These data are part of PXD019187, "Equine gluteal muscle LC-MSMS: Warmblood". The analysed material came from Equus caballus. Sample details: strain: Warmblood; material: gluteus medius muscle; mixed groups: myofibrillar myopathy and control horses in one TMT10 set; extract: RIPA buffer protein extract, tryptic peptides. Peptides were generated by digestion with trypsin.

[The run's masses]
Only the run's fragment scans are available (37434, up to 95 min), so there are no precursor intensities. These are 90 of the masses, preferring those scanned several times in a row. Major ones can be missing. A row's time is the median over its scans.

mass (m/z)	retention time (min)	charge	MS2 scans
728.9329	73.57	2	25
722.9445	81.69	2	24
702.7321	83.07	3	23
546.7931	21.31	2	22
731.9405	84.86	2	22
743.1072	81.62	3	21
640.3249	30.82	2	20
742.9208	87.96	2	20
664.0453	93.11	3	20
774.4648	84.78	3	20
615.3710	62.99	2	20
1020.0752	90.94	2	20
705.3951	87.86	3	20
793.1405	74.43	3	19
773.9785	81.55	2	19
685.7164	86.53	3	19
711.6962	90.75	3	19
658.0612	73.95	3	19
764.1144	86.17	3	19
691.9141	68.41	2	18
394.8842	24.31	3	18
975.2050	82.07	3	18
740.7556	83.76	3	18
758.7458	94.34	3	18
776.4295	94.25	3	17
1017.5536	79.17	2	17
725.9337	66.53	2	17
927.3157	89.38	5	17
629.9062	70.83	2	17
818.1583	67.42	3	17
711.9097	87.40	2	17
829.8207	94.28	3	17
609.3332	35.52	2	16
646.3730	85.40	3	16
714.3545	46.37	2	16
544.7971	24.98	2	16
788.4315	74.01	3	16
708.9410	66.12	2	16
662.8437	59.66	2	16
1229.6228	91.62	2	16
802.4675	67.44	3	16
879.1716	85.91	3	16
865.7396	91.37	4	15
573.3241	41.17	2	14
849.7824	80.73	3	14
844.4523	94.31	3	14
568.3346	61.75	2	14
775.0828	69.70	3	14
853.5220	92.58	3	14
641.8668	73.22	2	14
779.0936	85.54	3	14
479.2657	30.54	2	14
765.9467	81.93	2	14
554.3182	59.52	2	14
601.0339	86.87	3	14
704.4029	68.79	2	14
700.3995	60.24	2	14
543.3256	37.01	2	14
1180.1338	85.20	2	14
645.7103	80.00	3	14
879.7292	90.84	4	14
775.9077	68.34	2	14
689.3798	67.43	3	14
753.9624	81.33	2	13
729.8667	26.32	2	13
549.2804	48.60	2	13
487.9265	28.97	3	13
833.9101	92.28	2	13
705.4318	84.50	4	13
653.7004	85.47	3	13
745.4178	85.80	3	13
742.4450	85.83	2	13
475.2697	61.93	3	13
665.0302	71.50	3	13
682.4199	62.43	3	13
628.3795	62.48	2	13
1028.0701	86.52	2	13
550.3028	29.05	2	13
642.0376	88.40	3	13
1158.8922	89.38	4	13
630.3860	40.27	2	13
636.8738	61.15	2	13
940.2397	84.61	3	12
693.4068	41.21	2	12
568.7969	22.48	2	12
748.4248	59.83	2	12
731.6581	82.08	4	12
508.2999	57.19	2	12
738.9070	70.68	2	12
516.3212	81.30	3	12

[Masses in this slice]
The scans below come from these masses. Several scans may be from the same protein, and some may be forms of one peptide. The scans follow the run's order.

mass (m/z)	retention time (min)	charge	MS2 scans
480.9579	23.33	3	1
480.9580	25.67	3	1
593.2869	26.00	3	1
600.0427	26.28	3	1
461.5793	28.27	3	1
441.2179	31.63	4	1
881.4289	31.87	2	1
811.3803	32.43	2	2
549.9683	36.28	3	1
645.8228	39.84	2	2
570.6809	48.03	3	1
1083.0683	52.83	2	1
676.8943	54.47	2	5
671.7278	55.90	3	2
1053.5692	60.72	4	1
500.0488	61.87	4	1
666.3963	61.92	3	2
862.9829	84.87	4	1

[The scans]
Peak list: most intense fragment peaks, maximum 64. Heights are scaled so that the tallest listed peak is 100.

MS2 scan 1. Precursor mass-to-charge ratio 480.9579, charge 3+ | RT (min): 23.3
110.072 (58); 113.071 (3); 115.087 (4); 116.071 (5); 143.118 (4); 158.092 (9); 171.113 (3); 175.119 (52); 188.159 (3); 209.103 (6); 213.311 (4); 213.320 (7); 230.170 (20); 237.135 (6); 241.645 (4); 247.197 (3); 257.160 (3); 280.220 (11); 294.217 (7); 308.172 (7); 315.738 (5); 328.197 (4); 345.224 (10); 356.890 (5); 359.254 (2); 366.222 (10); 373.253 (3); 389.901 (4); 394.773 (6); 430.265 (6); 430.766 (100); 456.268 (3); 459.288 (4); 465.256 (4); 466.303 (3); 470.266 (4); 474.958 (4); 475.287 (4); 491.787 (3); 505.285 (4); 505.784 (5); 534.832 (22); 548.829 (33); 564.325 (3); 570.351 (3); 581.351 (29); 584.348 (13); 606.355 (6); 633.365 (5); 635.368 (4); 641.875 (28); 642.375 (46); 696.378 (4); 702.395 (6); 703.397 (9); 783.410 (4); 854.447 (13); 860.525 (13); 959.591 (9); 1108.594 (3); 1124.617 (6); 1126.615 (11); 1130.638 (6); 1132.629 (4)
Labelled peaks:
175.119  y_1
345.224  y_3
241.645  y_4(2+)
581.351  y_5
696.378  y_6
783.410  y_7
854.447  y_8
294.217  b_1(2+)
373.253  b_3(2+)
860.525  b_4
430.766  b_4(2+)
959.591  b_5
548.829  b_6(2+)
584.348  b_7(2+)
158.092  y_1-NH3
257.160  y_2-NH3
328.197  y_3-NH3
465.256  y_4-NH3
564.325  y_5-NH3
474.958  p-H2O(3+)
475.287  p-NH3(3+)
143.118  AV-CO internal
171.113  AV internal
209.103  HA internal
237.135  VH internal
308.172  VHA internal
110.072  immonium H
230.170  intact tag
Top hit: [TMT6plex]-K[TMT6plex]ASDVHAVR
Confidence: 99%
Close rivals: none
From: Pyruvate kinase (PKM, A0A5F5PZ03)

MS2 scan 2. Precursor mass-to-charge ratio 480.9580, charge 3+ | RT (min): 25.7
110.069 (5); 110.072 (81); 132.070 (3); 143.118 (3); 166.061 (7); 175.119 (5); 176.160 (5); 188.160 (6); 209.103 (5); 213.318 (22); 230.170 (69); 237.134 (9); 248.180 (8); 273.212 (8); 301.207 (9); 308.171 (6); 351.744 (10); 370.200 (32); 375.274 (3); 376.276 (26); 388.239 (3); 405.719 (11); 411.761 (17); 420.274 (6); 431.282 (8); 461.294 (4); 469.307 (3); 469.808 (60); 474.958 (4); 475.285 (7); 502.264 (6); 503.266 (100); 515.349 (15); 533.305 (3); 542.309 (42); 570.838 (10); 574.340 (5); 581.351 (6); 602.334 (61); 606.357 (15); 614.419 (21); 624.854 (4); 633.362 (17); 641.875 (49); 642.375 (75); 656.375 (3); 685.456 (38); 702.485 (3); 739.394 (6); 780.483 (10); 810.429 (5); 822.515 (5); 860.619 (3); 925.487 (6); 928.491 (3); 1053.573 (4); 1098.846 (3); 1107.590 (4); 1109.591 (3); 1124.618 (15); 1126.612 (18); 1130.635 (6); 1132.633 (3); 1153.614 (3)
Labelled peaks:
376.276  y_1
702.485  y_4
351.744  y_4(2+)
420.274  y_5(2+)
469.808  y_6(2+)
570.838  y_8(2+)
301.207  b_1
388.239  b_2
503.266  b_3
602.334  b_4
739.394  b_5
370.200  b_5(2+)
810.429  b_6
405.719  b_6(2+)
533.305  b_8(2+)
515.349  y_2-NH3
614.419  y_3-NH3
685.456  y_4-NH3
822.515  y_5-NH3
411.761  y_5-NH3(2+)
461.294  y_6-NH3(2+)
273.212  a_1
574.340  a_4
474.958  p-H2O(3+)
475.285  p-NH3(3+)
209.103  HA internal
237.134  VH internal
308.171  VHA internal
110.072  immonium H
230.170  intact tag
Top hit: [TMT6plex]-ASDVHAVRK[TMT6plex]
Confidence: 99%
Close rivals: none
From: Pyruvate kinase (PKM, A0A5F5PZ03)

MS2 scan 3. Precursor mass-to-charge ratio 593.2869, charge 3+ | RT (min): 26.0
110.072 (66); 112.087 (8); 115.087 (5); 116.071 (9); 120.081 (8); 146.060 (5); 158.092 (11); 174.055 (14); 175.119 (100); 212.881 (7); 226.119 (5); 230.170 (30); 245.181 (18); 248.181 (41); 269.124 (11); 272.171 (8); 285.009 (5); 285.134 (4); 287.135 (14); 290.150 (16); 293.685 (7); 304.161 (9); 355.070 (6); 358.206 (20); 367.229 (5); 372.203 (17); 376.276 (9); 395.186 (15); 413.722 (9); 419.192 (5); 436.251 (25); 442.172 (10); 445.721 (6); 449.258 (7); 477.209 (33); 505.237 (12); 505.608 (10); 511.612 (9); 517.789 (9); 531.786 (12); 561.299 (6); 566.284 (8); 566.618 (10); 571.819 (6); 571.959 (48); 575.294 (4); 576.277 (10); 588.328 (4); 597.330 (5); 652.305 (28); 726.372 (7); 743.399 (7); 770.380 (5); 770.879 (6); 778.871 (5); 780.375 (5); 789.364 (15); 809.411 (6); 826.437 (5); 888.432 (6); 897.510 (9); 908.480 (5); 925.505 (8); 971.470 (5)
Labelled peaks:
175.119  y_1
290.150  y_2
505.237  y_4
652.305  y_5
789.364  y_6
395.186  y_6(2+)
888.432  y_7
743.399  b_4
372.203  b_4(2+)
445.721  b_5(2+)
158.092  y_1-NH3
971.470  y_8-CH4SO
597.330  b_3-NH3
726.372  b_4-NH3
826.437  b_5-CH4SO
925.505  b_6-CH4SO
571.959  p-CH4SO(3+)
110.072  immonium H
112.087  immonium R-NH3
120.081  immonium F
230.170  intact tag
Top hit: [TMT6plex]-RNNEM[Oxidation]VHFNTDR
Confidence: 99%
Close rivals: none
From: Myotilin (MYOT, A0A9L0SLA5)

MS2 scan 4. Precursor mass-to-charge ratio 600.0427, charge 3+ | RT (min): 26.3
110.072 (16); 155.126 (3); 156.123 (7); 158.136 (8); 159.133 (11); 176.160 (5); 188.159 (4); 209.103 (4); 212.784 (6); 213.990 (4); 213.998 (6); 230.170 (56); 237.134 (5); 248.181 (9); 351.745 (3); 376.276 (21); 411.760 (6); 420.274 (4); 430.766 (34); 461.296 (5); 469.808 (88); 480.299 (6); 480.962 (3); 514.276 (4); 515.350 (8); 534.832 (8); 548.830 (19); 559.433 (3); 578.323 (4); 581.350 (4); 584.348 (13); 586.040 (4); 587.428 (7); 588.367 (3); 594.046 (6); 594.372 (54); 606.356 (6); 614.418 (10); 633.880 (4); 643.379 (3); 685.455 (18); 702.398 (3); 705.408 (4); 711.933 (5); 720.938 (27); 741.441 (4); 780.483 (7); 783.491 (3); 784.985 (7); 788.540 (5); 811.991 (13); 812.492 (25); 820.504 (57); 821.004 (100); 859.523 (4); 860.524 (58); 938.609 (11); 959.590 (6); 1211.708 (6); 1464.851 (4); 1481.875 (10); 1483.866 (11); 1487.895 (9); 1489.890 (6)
Against scan 2, this peptide measures about 357.25 Da heavier. The peaks in common include scan 2's y_1, y_4(2+), y_5(2+) and y_6(2+). Shifted by that mass, divided by the ion's charge: that scan's b_3 to 860.524 (b_4 here), b_4 to 959.590 (b_5 here), b_5(2+) to 548.830 (b_6(2+) here), b_6(2+) to 584.348 (b_7(2+) here), b_8(2+) to 711.933 (b_9(2+) here).
Labelled peaks:
376.276  y_1
351.745  y_4(2+)
420.274  y_5(2+)
938.609  y_6
469.808  y_6(2+)
1211.708  y_9
606.356  y_9(2+)
587.428  b_1
860.524  b_4
430.766  b_4(2+)
959.590  b_5
480.299  b_5(2+)
548.830  b_6(2+)
584.348  b_7(2+)
633.880  b_8(2+)
711.933  b_9(2+)
515.350  y_2-NH3
614.418  y_3-NH3
685.455  y_4-NH3
411.760  y_5-NH3(2+)
461.296  y_6-NH3(2+)
559.433  a_1
594.046  p-H2O(3+)
594.372  p-NH3(3+)
209.103  HA internal
237.134  VH internal
110.072  immonium H
230.170  intact tag
Top hit: [TMT6plex]-K[TMT6plex]ASDVHAVRK[TMT6plex]
Confidence: 99%
Close rivals: none
From: Pyruvate kinase (PKM, A0A5F5PZ03)

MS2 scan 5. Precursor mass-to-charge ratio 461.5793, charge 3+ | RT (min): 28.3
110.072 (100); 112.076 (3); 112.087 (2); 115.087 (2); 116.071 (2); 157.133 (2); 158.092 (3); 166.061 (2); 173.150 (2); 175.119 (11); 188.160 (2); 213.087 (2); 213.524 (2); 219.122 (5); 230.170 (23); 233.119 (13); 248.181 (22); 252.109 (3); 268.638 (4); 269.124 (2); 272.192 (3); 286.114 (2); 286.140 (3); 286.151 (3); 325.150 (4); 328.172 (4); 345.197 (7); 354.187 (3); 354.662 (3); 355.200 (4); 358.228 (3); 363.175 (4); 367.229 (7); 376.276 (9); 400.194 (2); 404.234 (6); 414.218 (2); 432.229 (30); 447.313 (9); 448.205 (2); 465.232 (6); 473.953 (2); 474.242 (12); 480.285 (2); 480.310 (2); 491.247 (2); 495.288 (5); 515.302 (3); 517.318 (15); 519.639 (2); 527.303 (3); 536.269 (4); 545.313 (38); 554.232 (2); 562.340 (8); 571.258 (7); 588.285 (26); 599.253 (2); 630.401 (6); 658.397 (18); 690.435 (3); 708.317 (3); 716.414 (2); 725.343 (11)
Labelled peaks:
175.119  y_1
474.242  y_4
588.285  y_5
725.343  y_6
363.175  y_6(2+)
345.197  b_1
432.229  b_2
545.313  b_3
658.397  b_4
158.092  y_1-NH3
286.151  y_2-NH3
400.194  y_3-NH3
571.258  y_5-NH3
708.317  y_6-NH3
354.662  y_6-NH3(2+)
414.218  b_2-H2O
527.303  b_3-H2O
404.234  a_2
517.318  a_3
630.401  a_4
252.109  HN internal
286.114  NGN internal
110.072  immonium H
112.087  immonium R-NH3
230.170  intact tag
Top hit: [TMT6plex]-DSLLHNGNQR
Confidence: 99%
Close rivals: none
From: Myotilin (MYOT, A0A9L0SLA5)

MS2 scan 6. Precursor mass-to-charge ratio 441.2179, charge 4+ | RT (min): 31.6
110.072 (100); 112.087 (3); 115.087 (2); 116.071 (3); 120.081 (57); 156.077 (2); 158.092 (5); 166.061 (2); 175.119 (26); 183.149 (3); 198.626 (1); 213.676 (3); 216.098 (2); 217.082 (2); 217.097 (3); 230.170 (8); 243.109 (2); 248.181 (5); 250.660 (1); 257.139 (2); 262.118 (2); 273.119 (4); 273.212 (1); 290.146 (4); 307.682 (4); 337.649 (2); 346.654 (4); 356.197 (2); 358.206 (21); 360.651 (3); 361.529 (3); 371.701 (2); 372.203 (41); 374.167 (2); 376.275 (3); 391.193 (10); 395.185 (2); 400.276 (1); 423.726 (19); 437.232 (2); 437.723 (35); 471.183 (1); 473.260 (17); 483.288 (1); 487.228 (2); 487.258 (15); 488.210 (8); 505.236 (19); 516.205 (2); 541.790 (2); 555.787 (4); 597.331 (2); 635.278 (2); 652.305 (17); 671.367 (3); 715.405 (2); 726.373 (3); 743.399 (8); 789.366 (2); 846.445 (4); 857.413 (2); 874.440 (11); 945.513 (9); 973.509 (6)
Compared with scan 3, the neutral mass is about 16.00 Da lighter. Recurring here: that scan's b_4, b_4(2+), y_1, y_2, y_4, y_5, y_6 and y_6(2+). Moved by the same mass, divided by the ion's charge: scan 3's b_5(2+) to 437.723.
Labelled peaks:
175.119  y_1
290.146  y_2
391.193  y_3
505.236  y_4
652.305  y_5
789.366  y_6
395.185  y_6(2+)
250.660  b_2(2+)
307.682  b_3(2+)
743.399  b_4
372.203  b_4(2+)
874.440  b_5
437.723  b_5(2+)
973.509  b_6
487.258  b_6(2+)
555.787  b_7(2+)
158.092  y_1-NH3
273.119  y_2-NH3
374.167  y_3-NH3
487.228  y_4-H2O
488.210  y_4-NH3
635.278  y_5-NH3
483.288  b_2-NH3
597.331  b_3-NH3
726.373  b_4-NH3
857.413  b_5-NH3
715.405  a_4
846.445  a_5
945.513  a_6
216.098  NT internal
217.082  TD internal
262.118  FN internal
110.072  immonium H
112.087  immonium R-NH3
120.081  immonium F
230.170  intact tag
Top hit: [TMT6plex]-RNNEMVHFNTDR
Confidence: 99%
Close rivals: none
From: Myotilin (MYOT, A0A9L0SLA5)

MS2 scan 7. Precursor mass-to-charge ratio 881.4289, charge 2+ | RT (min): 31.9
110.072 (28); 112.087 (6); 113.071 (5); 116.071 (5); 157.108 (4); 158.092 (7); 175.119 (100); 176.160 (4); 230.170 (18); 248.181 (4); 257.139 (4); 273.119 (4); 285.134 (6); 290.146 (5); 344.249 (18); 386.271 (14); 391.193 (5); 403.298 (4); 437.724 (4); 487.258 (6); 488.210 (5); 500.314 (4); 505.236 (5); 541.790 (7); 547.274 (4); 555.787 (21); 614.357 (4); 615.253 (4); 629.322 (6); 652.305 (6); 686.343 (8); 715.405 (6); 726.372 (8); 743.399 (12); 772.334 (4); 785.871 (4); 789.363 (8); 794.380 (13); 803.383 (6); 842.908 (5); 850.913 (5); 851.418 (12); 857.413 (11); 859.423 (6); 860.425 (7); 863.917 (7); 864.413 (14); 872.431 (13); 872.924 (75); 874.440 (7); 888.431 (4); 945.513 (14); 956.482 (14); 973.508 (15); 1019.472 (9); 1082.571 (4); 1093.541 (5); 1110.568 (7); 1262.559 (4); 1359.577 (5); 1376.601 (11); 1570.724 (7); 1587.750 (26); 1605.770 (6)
Same neutral mass as scan 6, at another charge and at about the same time. Recurring here: scan 6's b_6(2+), b_7(2+), y_1, y_2, y_3, y_4, y_5 and y_6.
Labelled peaks:
175.119  y_1
290.146  y_2
391.193  y_3
505.236  y_4
652.305  y_5
789.363  y_6
888.431  y_7
1019.472  y_8
1262.559  y_10
1376.601  y_11
386.271  b_1
500.314  b_2
614.357  b_3
743.399  b_4
874.440  b_5
973.508  b_6
487.258  b_6(2+)
1110.568  b_7
555.787  b_7(2+)
629.322  b_8(2+)
686.343  b_9(2+)
1587.750  b_11
794.380  b_11(2+)
157.108  y_1-H2O
158.092  y_1-NH3
273.119  y_2-NH3
488.210  y_4-NH3
772.334  y_6-NH3
1359.577  y_11-NH3
726.372  b_4-NH3
857.413  b_5-NH3
956.482  b_6-NH3
1093.541  b_7-NH3
547.274  b_7-NH3(2+)
1570.724  b_11-NH3
785.871  b_11-NH3(2+)
715.405  a_4
945.513  a_6
1082.571  a_7
872.431  p-H2O(2+)
872.924  p-NH3(2+)
257.139  HF-CO internal
285.134  HF internal
110.072  immonium H
112.087  immonium R-NH3
230.170  intact tag
Top hit: [TMT6plex]-RNNEMVHFNTDR
Confidence: 99%
Close rivals: none
From: Myotilin (MYOT, A0A9L0SLA5)

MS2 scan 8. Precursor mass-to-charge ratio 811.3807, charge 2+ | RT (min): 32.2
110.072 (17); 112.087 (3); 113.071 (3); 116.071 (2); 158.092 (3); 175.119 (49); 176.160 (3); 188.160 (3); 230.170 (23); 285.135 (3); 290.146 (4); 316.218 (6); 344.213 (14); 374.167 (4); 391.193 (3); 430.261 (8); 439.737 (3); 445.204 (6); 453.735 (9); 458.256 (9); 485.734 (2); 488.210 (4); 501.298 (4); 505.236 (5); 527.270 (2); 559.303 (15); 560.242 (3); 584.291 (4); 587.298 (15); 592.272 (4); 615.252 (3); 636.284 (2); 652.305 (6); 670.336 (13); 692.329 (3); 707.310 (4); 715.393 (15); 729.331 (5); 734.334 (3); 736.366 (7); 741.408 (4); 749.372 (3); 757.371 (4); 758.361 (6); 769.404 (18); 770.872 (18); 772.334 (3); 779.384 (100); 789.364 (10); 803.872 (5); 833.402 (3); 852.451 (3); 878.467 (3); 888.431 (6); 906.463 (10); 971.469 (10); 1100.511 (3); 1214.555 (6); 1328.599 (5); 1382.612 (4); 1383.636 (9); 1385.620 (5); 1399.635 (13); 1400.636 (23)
Compared with scan 3, this peptide measures about 156.09 Da lighter. The peaks in common include scan 3's y_1, y_2, y_4, y_5, y_6 and y_7. Shifted by that mass: that scan's b_4 to 587.298 (b_3 here).
Labelled peaks:
175.119  y_1
290.146  y_2
391.193  y_3
505.236  y_4
652.305  y_5
789.364  y_6
888.431  y_7
344.213  b_1
458.256  b_2
587.298  b_3
734.334  b_4
833.402  b_5
485.734  b_6(2+)
158.092  y_1-NH3
374.167  y_3-NH3
488.210  y_4-NH3
772.334  y_6-NH3
971.469  y_8-CH4SO
670.336  b_4-CH4SO
769.404  b_5-CH4SO
906.463  b_6-CH4SO
1100.511  b_7-NH3
1214.555  b_8-NH3
1383.636  b_10-CH4SO
316.218  a_1
430.261  a_2
559.303  a_3
779.384  p-CH4SO(2+)
110.072  immonium H
112.087  immonium R-NH3
230.170  intact tag
Top hit: [TMT6plex]-NNEM[Oxidation]VHFNTDR
Confidence: 99%
Close rivals: none
From: Myotilin (MYOT, A0A9L0SLA5)

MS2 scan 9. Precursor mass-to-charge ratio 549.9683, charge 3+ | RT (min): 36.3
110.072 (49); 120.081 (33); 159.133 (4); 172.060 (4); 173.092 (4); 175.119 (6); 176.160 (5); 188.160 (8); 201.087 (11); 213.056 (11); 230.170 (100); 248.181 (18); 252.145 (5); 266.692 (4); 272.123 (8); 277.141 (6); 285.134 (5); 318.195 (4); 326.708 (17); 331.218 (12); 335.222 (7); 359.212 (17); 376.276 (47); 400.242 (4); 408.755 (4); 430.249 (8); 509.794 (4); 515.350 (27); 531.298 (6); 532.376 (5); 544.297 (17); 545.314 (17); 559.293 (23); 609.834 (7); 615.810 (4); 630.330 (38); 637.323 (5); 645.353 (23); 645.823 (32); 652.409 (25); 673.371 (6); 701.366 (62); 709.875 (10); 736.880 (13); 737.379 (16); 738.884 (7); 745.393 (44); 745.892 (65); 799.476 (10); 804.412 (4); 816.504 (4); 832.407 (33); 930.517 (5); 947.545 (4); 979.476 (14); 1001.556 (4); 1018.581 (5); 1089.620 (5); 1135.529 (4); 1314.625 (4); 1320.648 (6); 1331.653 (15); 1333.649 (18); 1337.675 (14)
Labelled peaks:
376.276  y_1
532.376  y_2
266.692  y_2(2+)
335.222  y_3(2+)
816.504  y_4
408.755  y_4(2+)
947.545  y_5
1018.581  y_6
509.794  y_6(2+)
1089.620  y_7
545.314  y_7(2+)
609.834  y_8(2+)
645.353  y_9(2+)
359.212  b_1
430.249  b_2
559.293  b_3
630.330  b_4
701.366  b_5
832.407  b_6
979.476  b_7
515.350  y_2-NH3
652.409  y_3-NH3
326.708  y_3-NH3(2+)
799.476  y_4-NH3
400.242  y_4-NH3(2+)
930.517  y_5-NH3
1001.556  y_6-NH3
331.218  a_1
531.298  a_3
673.371  a_5
804.412  a_6
544.297  p-NH3(3+)
173.092  AE-CO internal
201.087  AE internal
272.123  AEA internal
285.134  FH internal
110.072  immonium H
120.081  immonium F
230.170  intact tag
Top hit: [TMT6plex]-EAEAAMFHRK[TMT6plex]
Confidence: 99%
Close rivals: none
From: Pyruvate kinase (PKM, A0A5F5PZ03)

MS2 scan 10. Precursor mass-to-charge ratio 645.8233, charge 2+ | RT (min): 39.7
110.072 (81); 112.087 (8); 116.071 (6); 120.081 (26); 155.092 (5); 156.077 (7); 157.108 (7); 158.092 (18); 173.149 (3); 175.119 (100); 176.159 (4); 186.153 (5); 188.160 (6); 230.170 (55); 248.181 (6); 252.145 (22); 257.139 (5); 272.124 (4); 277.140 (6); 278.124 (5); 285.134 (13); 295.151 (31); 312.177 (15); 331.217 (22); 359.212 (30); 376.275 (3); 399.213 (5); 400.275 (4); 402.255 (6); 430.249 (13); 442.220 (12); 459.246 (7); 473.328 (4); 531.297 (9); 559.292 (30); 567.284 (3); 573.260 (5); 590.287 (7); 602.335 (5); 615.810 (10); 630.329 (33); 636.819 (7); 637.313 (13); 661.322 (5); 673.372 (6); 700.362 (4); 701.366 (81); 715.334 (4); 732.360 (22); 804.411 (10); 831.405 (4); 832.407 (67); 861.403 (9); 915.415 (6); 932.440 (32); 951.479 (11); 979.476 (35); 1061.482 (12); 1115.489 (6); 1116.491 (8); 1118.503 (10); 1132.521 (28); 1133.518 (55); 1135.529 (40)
Against scan 9, the neutral mass is about 357.25 Da lighter. Shared peaks include that scan's b_1, b_2, b_3, b_4, b_5, b_6 and b_7. Shifted by that mass: that scan's y_2 to 175.119 (y_1 here), y_4 to 459.246 (y_3 here), y_5 to 590.287 (y_4 here), y_6 to 661.322 (y_5 here), y_7 to 732.360 (y_6 here).
Labelled peaks:
175.119  y_1
312.177  y_2
459.246  y_3
590.287  y_4
661.322  y_5
732.360  y_6
861.403  y_7
932.440  y_8
359.212  b_1
430.249  b_2
559.292  b_3
630.329  b_4
701.366  b_5
832.407  b_6
979.476  b_7
157.108  y_1-H2O
158.092  y_1-NH3
295.151  y_2-NH3
442.220  y_3-NH3
573.260  y_4-NH3
715.334  y_6-NH3
915.415  y_8-NH3
331.217  a_1
402.255  a_2
531.297  a_3
602.335  a_4
673.372  a_5
804.411  a_6
951.479  a_7
636.819  p-H2O(2+)
637.313  p-NH3(2+)
257.139  FH-CO internal
272.124  AEA internal
285.134  FH internal
110.072  immonium H
112.087  immonium R-NH3
120.081  immonium F
230.170  intact tag
Top hit: [TMT6plex]-EAEAAMFHR
Confidence: 99%
Close rivals: none
From: Pyruvate kinase (PKM, A0A5F5PZ03)

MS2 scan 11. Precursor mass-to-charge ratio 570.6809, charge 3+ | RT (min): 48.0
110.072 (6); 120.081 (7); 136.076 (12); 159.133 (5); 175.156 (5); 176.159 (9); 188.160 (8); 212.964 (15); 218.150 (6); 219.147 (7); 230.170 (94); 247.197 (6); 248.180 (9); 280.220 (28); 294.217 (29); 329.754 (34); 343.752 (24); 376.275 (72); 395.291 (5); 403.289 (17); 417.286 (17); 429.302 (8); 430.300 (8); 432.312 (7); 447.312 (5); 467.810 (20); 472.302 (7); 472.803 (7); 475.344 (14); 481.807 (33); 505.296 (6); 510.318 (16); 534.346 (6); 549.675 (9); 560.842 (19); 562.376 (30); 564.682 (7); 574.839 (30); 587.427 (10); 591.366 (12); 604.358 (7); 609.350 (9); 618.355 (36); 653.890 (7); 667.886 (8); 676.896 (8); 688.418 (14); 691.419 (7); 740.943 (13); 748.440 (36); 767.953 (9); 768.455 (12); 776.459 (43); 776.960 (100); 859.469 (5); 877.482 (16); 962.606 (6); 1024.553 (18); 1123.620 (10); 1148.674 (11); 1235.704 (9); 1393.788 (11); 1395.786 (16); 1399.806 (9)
Labelled peaks:
376.275  y_1
475.344  y_2
562.376  y_3
691.419  y_4
748.440  y_5
877.482  y_6
1024.553  y_7
1123.620  y_8
587.427  b_1
294.217  b_1(2+)
343.752  b_2(2+)
417.286  b_3(2+)
962.606  b_4
481.807  b_4(2+)
510.318  b_5(2+)
1148.674  b_6
574.839  b_6(2+)
1235.704  b_7
618.355  b_7(2+)
667.886  b_8(2+)
859.469  y_6-H2O
472.803  b_4-H2O(2+)
609.350  b_7-H2O(2+)
564.682  p-H2O(3+)
120.081  immonium F
230.170  intact tag
Top hit: [TMT6plex]-K[TMT6plex]VFEGESVK[TMT6plex]
Confidence: 99%
Close rivals: none
From: Myotilin (MYOT, A0A9L0SLA5)

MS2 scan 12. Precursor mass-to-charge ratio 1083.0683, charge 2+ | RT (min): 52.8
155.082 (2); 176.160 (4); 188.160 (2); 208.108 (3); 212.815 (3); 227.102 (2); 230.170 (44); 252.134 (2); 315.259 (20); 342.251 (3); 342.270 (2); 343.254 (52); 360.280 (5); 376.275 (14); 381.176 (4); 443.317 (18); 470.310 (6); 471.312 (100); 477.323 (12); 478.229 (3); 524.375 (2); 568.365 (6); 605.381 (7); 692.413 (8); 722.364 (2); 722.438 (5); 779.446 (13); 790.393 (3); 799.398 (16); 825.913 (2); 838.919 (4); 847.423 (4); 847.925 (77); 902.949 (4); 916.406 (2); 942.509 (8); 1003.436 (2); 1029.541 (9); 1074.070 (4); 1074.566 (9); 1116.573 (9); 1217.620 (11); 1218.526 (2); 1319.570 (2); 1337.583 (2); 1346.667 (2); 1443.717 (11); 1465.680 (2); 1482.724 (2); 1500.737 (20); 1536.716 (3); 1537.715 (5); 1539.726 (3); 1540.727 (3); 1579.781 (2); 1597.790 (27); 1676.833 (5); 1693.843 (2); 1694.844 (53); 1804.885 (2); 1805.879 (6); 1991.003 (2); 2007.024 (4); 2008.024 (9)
Labelled peaks:
376.275  y_1
477.323  y_2
605.381  y_3
692.413  y_4
779.446  y_5
942.509  y_6
1029.541  y_7
1116.573  y_8
1217.620  y_9
1346.667  y_10
1443.717  y_11
722.364  y_11(2+)
1500.737  y_12
1597.790  y_13
799.398  y_13(2+)
1694.844  y_14
847.925  y_14(2+)
343.254  b_1
471.312  b_2
568.365  b_3
722.438  b_5
1482.724  y_12-H2O
1579.781  y_13-H2O
790.393  y_13-H2O(2+)
1676.833  y_14-H2O
838.919  y_14-H2O(2+)
1804.885  y_15-H2O
1805.879  y_15-NH3
902.949  y_15-H2O(2+)
315.259  a_1
443.317  a_2
1074.070  p-H2O(2+)
1074.566  p-NH3(2+)
155.082  PG internal
227.102  PE internal
252.134  PPG internal
381.176  PGPE internal
478.229  PPGPE internal
230.170  intact tag
Top hit: [TMT6plex]-LQPPGPETSSYSSQTK[TMT6plex]
Confidence: 99%
Close rivals: none
From: Myotilin (MYOT, A0A9L0SLA5)

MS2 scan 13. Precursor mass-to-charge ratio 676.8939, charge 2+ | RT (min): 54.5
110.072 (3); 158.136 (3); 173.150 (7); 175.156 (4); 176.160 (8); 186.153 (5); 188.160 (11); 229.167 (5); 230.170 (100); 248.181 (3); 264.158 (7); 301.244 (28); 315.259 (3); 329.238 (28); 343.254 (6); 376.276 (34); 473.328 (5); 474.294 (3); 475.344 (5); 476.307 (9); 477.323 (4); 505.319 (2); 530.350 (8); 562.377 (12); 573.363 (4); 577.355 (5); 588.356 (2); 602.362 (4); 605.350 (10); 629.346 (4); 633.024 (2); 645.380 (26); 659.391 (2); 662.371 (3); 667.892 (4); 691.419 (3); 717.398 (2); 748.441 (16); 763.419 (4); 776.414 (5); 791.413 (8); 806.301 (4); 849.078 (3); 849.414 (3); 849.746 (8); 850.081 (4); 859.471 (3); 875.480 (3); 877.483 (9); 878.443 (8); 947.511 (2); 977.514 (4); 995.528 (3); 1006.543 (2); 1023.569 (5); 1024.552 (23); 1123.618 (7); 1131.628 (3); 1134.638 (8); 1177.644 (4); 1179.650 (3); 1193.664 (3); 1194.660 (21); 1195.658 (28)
Against scan 11, this peptide measures about 357.25 Da lighter. Shared peaks include that scan's y_1, y_2, y_3, y_4, y_5, y_6 and y_7. Moved by the same mass: scan 11's b_4 to 605.350 (b_3 here), b_6 to 791.413 (b_5 here), b_7 to 878.443 (b_6 here).
Labelled peaks:
376.276  y_1
475.344  y_2
562.377  y_3
691.419  y_4
748.441  y_5
877.483  y_6
1024.552  y_7
329.238  b_1
476.307  b_2
605.350  b_3
662.371  b_4
791.413  b_5
878.443  b_6
977.514  b_7
859.471  y_6-H2O
1006.543  y_7-H2O
301.244  a_1
577.355  a_3
763.419  a_5
667.892  p-H2O(2+)
230.170  intact tag
Top hit: [TMT6plex]-VFEGESVK[TMT6plex]
Confidence: 99%
Close rivals: none
From: Myotilin (MYOT, A0A9L0SLA5)
Probable second peptide in the scan: [TMT6plex]-VGNEFVTK[TMT6plex] (2+), giving y_2 477.323, b_4 629.346, b_5 776.414, b_6 875.480, y_7 1023.569

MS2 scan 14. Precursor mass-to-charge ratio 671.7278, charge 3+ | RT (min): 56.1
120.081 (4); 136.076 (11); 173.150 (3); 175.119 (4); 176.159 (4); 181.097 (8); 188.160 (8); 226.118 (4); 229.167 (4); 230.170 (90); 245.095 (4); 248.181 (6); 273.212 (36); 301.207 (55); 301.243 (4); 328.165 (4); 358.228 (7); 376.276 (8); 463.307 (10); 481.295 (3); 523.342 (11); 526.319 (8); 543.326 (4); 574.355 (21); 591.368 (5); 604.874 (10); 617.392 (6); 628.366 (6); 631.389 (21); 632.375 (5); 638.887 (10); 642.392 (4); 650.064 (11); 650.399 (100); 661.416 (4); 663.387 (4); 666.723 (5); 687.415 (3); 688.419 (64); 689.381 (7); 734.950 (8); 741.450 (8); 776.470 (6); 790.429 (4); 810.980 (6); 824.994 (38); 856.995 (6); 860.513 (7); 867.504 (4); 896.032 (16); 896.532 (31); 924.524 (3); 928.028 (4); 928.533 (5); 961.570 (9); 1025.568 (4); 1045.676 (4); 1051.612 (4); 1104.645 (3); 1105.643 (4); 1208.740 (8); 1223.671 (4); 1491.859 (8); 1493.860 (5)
Labelled peaks:
376.276  y_1
463.307  y_2
591.368  y_3
688.419  y_4
1045.676  y_5
523.342  y_5(2+)
1208.740  y_6
604.874  y_6(2+)
661.416  y_7(2+)
734.950  y_8(2+)
856.995  y_10(2+)
301.207  b_1
663.387  b_7(2+)
824.994  y_10-CH4SO(2+)
481.295  b_3-CH4SO
628.366  b_4-CH4SO
741.450  b_5-CH4SO
273.212  a_1
650.399  p-CH4SO(3+)
120.081  immonium F
136.076  immonium Y
230.170  intact tag
Top hit: [TMT6plex]-APM[Oxidation]FIYK[TMT6plex]PQSK[TMT6plex]
Confidence: 99%
Close rivals: none
From: Myotilin (MYOT, A0A9L0SLA5)
Probable second peptide in the scan: [TMT6plex]-GAPAYTPTTGPQVSPLAR (3+), giving y_1 175.119, b_2 358.228, b_4 526.319, y_5 543.326, y_6 642.392, b_5 689.381, b_6 790.429, y_8 867.504, y_9 924.524, y_10 1025.568, y_12 1223.671

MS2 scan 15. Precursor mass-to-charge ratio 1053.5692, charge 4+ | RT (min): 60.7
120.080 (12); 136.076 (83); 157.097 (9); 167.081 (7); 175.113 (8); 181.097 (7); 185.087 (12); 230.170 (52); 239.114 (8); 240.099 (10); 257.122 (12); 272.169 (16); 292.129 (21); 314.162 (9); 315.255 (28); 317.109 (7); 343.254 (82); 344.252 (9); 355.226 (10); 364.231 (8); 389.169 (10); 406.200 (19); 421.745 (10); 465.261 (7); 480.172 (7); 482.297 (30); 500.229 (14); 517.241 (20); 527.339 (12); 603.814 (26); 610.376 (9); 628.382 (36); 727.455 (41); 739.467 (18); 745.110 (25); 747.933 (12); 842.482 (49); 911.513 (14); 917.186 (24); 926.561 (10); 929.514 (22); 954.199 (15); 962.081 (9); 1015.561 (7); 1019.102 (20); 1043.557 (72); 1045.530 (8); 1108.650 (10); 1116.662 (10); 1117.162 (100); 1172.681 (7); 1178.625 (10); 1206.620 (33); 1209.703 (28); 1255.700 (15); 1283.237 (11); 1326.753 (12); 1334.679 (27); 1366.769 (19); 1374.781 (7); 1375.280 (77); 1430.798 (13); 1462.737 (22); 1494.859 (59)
Labelled peaks:
272.169  y_2
1494.859  y_12
747.933  y_12(2+)
926.561  y_13(2+)
962.081  y_14(2+)
1019.102  y_15(2+)
1117.162  y_17(2+)
745.110  y_17(3+)
1209.703  y_19(2+)
1283.237  y_20(2+)
1326.753  y_21(2+)
1375.280  y_22(2+)
917.186  y_22(3+)
343.254  b_1
527.339  b_3
628.382  b_4
727.455  b_5
842.482  b_6
929.514  b_7
1043.557  b_8
1206.620  b_9
1334.679  b_10
1462.737  b_11
1108.650  y_17-NH3(2+)
1172.681  y_18-NH3(2+)
1366.769  y_22-NH3(2+)
1430.798  y_23-NH3(2+)
610.376  b_4-H2O
1015.561  a_8
1178.625  a_9
257.122  QQ internal
292.129  YQ internal
317.109  DSN internal
480.172  DSNY internal
500.229  PSTVD internal
517.241  YQQP internal
739.467  PVNAK[TMT6plex] internal
120.080  immonium F
136.076  immonium Y
230.170  intact tag
344.252  b_1+i
Top hit: [TMT6plex]-IPSTVDSNYQQPSFGQPVNAK[TMT6plex]PSQSANAK[TMT6plex]PIPR
Confidence: 99%
Close rivals: none
From: Myotilin (MYOT, A0A9L0SLA5)

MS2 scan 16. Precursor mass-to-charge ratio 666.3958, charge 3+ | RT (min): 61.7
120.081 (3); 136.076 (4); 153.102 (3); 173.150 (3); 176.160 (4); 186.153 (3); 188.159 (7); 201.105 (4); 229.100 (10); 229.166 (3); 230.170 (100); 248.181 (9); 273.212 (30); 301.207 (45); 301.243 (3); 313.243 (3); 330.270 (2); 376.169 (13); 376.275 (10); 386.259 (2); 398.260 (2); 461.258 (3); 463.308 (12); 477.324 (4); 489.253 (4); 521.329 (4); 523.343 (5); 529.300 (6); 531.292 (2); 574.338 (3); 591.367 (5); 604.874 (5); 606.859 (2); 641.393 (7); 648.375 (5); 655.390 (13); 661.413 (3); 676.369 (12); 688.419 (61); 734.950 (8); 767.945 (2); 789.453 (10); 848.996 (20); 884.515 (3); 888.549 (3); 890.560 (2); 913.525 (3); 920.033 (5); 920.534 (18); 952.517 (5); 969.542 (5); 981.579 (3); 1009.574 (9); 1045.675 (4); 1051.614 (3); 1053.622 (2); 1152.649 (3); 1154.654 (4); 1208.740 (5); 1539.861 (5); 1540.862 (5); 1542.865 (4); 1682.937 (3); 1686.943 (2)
Compared with scan 14, the neutral mass is about 16.00 Da lighter. Recurring here: scan 14's y_3, y_4, y_5, y_5(2+), y_6, y_6(2+), y_7(2+) and y_8(2+). Moved by the same mass, divided by the ion's charge: that scan's b_7(2+) to 655.390, y_10(2+) to 848.996.
Labelled peaks:
376.275  y_1
463.308  y_2
591.367  y_3
688.419  y_4
1045.675  y_5
523.343  y_5(2+)
1208.740  y_6
604.874  y_6(2+)
661.413  y_7(2+)
734.950  y_8(2+)
848.996  y_10(2+)
301.207  b_1
398.260  b_2
529.300  b_3
676.369  b_4
789.453  b_5
952.517  b_6
655.390  b_7(2+)
767.945  b_9(2+)
574.338  y_3-NH3
273.212  a_1
648.375  a_4
201.105  PM-CO internal
229.100  PM internal
376.169  PMF internal
489.253  PMFI internal
521.329  YK[TMT6plex] internal
1009.574  PMFIYK[TMT6plex] internal
120.081  immonium F
136.076  immonium Y
230.170  intact tag
Top hit: [TMT6plex]-APMFIYK[TMT6plex]PQSK[TMT6plex]
Confidence: 99%
Close rivals: none
From: Myotilin (MYOT, A0A9L0SLA5)

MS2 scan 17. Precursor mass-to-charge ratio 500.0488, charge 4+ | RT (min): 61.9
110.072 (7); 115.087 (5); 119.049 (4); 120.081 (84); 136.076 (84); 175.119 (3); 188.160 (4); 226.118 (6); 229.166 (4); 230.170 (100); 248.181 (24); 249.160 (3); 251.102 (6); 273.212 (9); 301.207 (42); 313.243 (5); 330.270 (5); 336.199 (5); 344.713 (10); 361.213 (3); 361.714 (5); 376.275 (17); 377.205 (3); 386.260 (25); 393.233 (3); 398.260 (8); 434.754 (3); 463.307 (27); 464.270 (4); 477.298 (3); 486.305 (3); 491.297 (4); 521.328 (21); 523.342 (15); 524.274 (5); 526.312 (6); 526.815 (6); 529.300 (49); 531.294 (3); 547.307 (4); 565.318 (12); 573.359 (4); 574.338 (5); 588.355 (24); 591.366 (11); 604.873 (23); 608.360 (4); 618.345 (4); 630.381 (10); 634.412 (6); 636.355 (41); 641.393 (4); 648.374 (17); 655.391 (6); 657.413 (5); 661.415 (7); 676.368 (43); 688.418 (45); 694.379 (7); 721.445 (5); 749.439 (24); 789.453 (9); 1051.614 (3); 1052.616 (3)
The same neutral mass as scan 16, at another charge and at about the same time. Shared peaks include that scan's b_7(2+), y_1, y_2, y_3, y_4, y_5(2+), y_6(2+) and y_7(2+).
Labelled peaks:
376.275  y_1
463.307  y_2
591.366  y_3
688.418  y_4
344.713  y_4(2+)
523.342  y_5(2+)
604.873  y_6(2+)
661.415  y_7(2+)
301.207  b_1
398.260  b_2
529.300  b_3
676.368  b_4
789.453  b_5
655.391  b_7(2+)
573.359  y_3-H2O
574.338  y_3-NH3
336.199  y_4-NH3(2+)
273.212  a_1
648.374  a_4
226.118  PQ internal
521.328  YK[TMT6plex] internal
634.412  IYK[TMT6plex] internal
120.081  immonium F
136.076  immonium Y
230.170  intact tag
Top hit: [TMT6plex]-APMFIYK[TMT6plex]PQSK[TMT6plex]
Confidence: 99%
Close rivals: none
From: Myotilin (MYOT, A0A9L0SLA5)

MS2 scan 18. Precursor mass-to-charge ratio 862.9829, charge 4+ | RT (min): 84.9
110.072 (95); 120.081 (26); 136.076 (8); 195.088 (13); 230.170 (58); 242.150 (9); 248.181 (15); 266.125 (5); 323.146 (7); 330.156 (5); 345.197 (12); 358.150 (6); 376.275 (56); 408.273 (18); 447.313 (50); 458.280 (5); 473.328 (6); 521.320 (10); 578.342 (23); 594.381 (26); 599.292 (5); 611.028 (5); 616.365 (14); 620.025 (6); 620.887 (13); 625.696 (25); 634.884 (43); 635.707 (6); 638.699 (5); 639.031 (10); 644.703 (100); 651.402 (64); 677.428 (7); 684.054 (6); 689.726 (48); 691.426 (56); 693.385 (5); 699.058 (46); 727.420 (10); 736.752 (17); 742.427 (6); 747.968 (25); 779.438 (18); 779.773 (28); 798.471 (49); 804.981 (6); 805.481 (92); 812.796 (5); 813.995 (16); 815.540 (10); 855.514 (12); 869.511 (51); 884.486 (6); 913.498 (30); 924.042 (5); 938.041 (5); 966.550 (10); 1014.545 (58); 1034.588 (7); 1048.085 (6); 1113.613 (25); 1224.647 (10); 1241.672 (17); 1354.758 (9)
Labelled peaks:
376.275  y_1
447.313  y_2
594.381  y_3
651.402  y_4
798.471  y_5
913.498  y_6
1014.545  y_7
1113.613  y_8
1241.672  y_9
1354.758  y_10
345.197  b_1
458.280  b_2
815.540  b_3
408.273  b_3(2+)
521.320  b_5(2+)
578.342  b_6(2+)
634.884  b_7(2+)
691.426  b_8(2+)
747.968  b_9(2+)
805.481  b_10(2+)
869.511  b_11(2+)
938.041  b_12(2+)
625.696  b_12(3+)
966.550  b_13(2+)
644.703  b_13(3+)
1048.085  b_14(2+)
699.058  b_14(3+)
736.752  b_15(3+)
779.438  b_16(3+)
884.486  b_19(3+)
1224.647  y_9-NH3
195.088  HG internal
242.150  IQ internal
266.125  QH internal
323.146  QHG internal
358.150  HGY internal
110.072  immonium H
120.081  immonium F
136.076  immonium Y
230.170  intact tag
779.773  b_16(3+)+i
Top hit: [TMT6plex]-DLK[TMT6plex]PENLLIDQHGYIQVTDFGFAK[TMT6plex]
Confidence: 90%
Close rivals: [TMT6plex]-DLK[TMT6plex]PENLLIDHQGYIQVTDFGFAK[TMT6plex] (prob. 10%)
More than one sequence is compatible with the scan.
From: cAMP-dependent protein kinase catalytic subunit alpha (PRKACA, A0A3Q2IEW5)

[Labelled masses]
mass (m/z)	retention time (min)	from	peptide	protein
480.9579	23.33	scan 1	[TMT6plex]-K[TMT6plex]ASDVHAVR	PKM
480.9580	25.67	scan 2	[TMT6plex]-ASDVHAVRK[TMT6plex]	PKM
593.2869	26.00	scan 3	[TMT6plex]-RNNEM[Oxidation]VHFNTDR	MYOT
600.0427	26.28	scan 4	[TMT6plex]-K[TMT6plex]ASDVHAVRK[TMT6plex]	PKM
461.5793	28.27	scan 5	[TMT6plex]-DSLLHNGNQR	MYOT
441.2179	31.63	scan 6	[TMT6plex]-RNNEMVHFNTDR	MYOT
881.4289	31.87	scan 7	[TMT6plex]-RNNEMVHFNTDR	MYOT
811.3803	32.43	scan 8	[TMT6plex]-NNEM[Oxidation]VHFNTDR	MYOT
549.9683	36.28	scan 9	[TMT6plex]-EAEAAMFHRK[TMT6plex]	PKM
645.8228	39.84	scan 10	[TMT6plex]-EAEAAMFHR	PKM
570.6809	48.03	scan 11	[TMT6plex]-K[TMT6plex]VFEGESVK[TMT6plex]	MYOT
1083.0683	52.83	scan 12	[TMT6plex]-LQPPGPETSSYSSQTK[TMT6plex]	MYOT
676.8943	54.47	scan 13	[TMT6plex]-VFEGESVK[TMT6plex]	MYOT
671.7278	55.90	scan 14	[TMT6plex]-APM[Oxidation]FIYK[TMT6plex]PQSK[TMT6plex]	MYOT
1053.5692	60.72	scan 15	[TMT6plex]-IPSTVDSNYQQPSFGQPVNAK[TMT6plex]PSQSANAK[TMT6plex]PIPR	MYOT
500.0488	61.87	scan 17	[TMT6plex]-APMFIYK[TMT6plex]PQSK[TMT6plex]	MYOT
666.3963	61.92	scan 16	[TMT6plex]-APMFIYK[TMT6plex]PQSK[TMT6plex]	MYOT
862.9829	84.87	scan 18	[TMT6plex]-DLK[TMT6plex]PENLLIDQHGYIQVTDFGFAK[TMT6plex]	PRKACA

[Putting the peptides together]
- Scans 1, 2, 4, 9 and 10: 5 peptides of Pyruvate kinase (PKM, A0A5F5PZ03). These scans cover residues 313-322 and 450-459 of its 597 residues.
- Scans 3, 5, 6, 7, 8, 11, 12, 13, 14, 15, 16 and 17: 8 peptides of Myotilin (MYOT, A0A9L0SLA5). These scans cover residues 331-346, 422-454, 479-488, 658-677 and 694-705 of its 808 residues.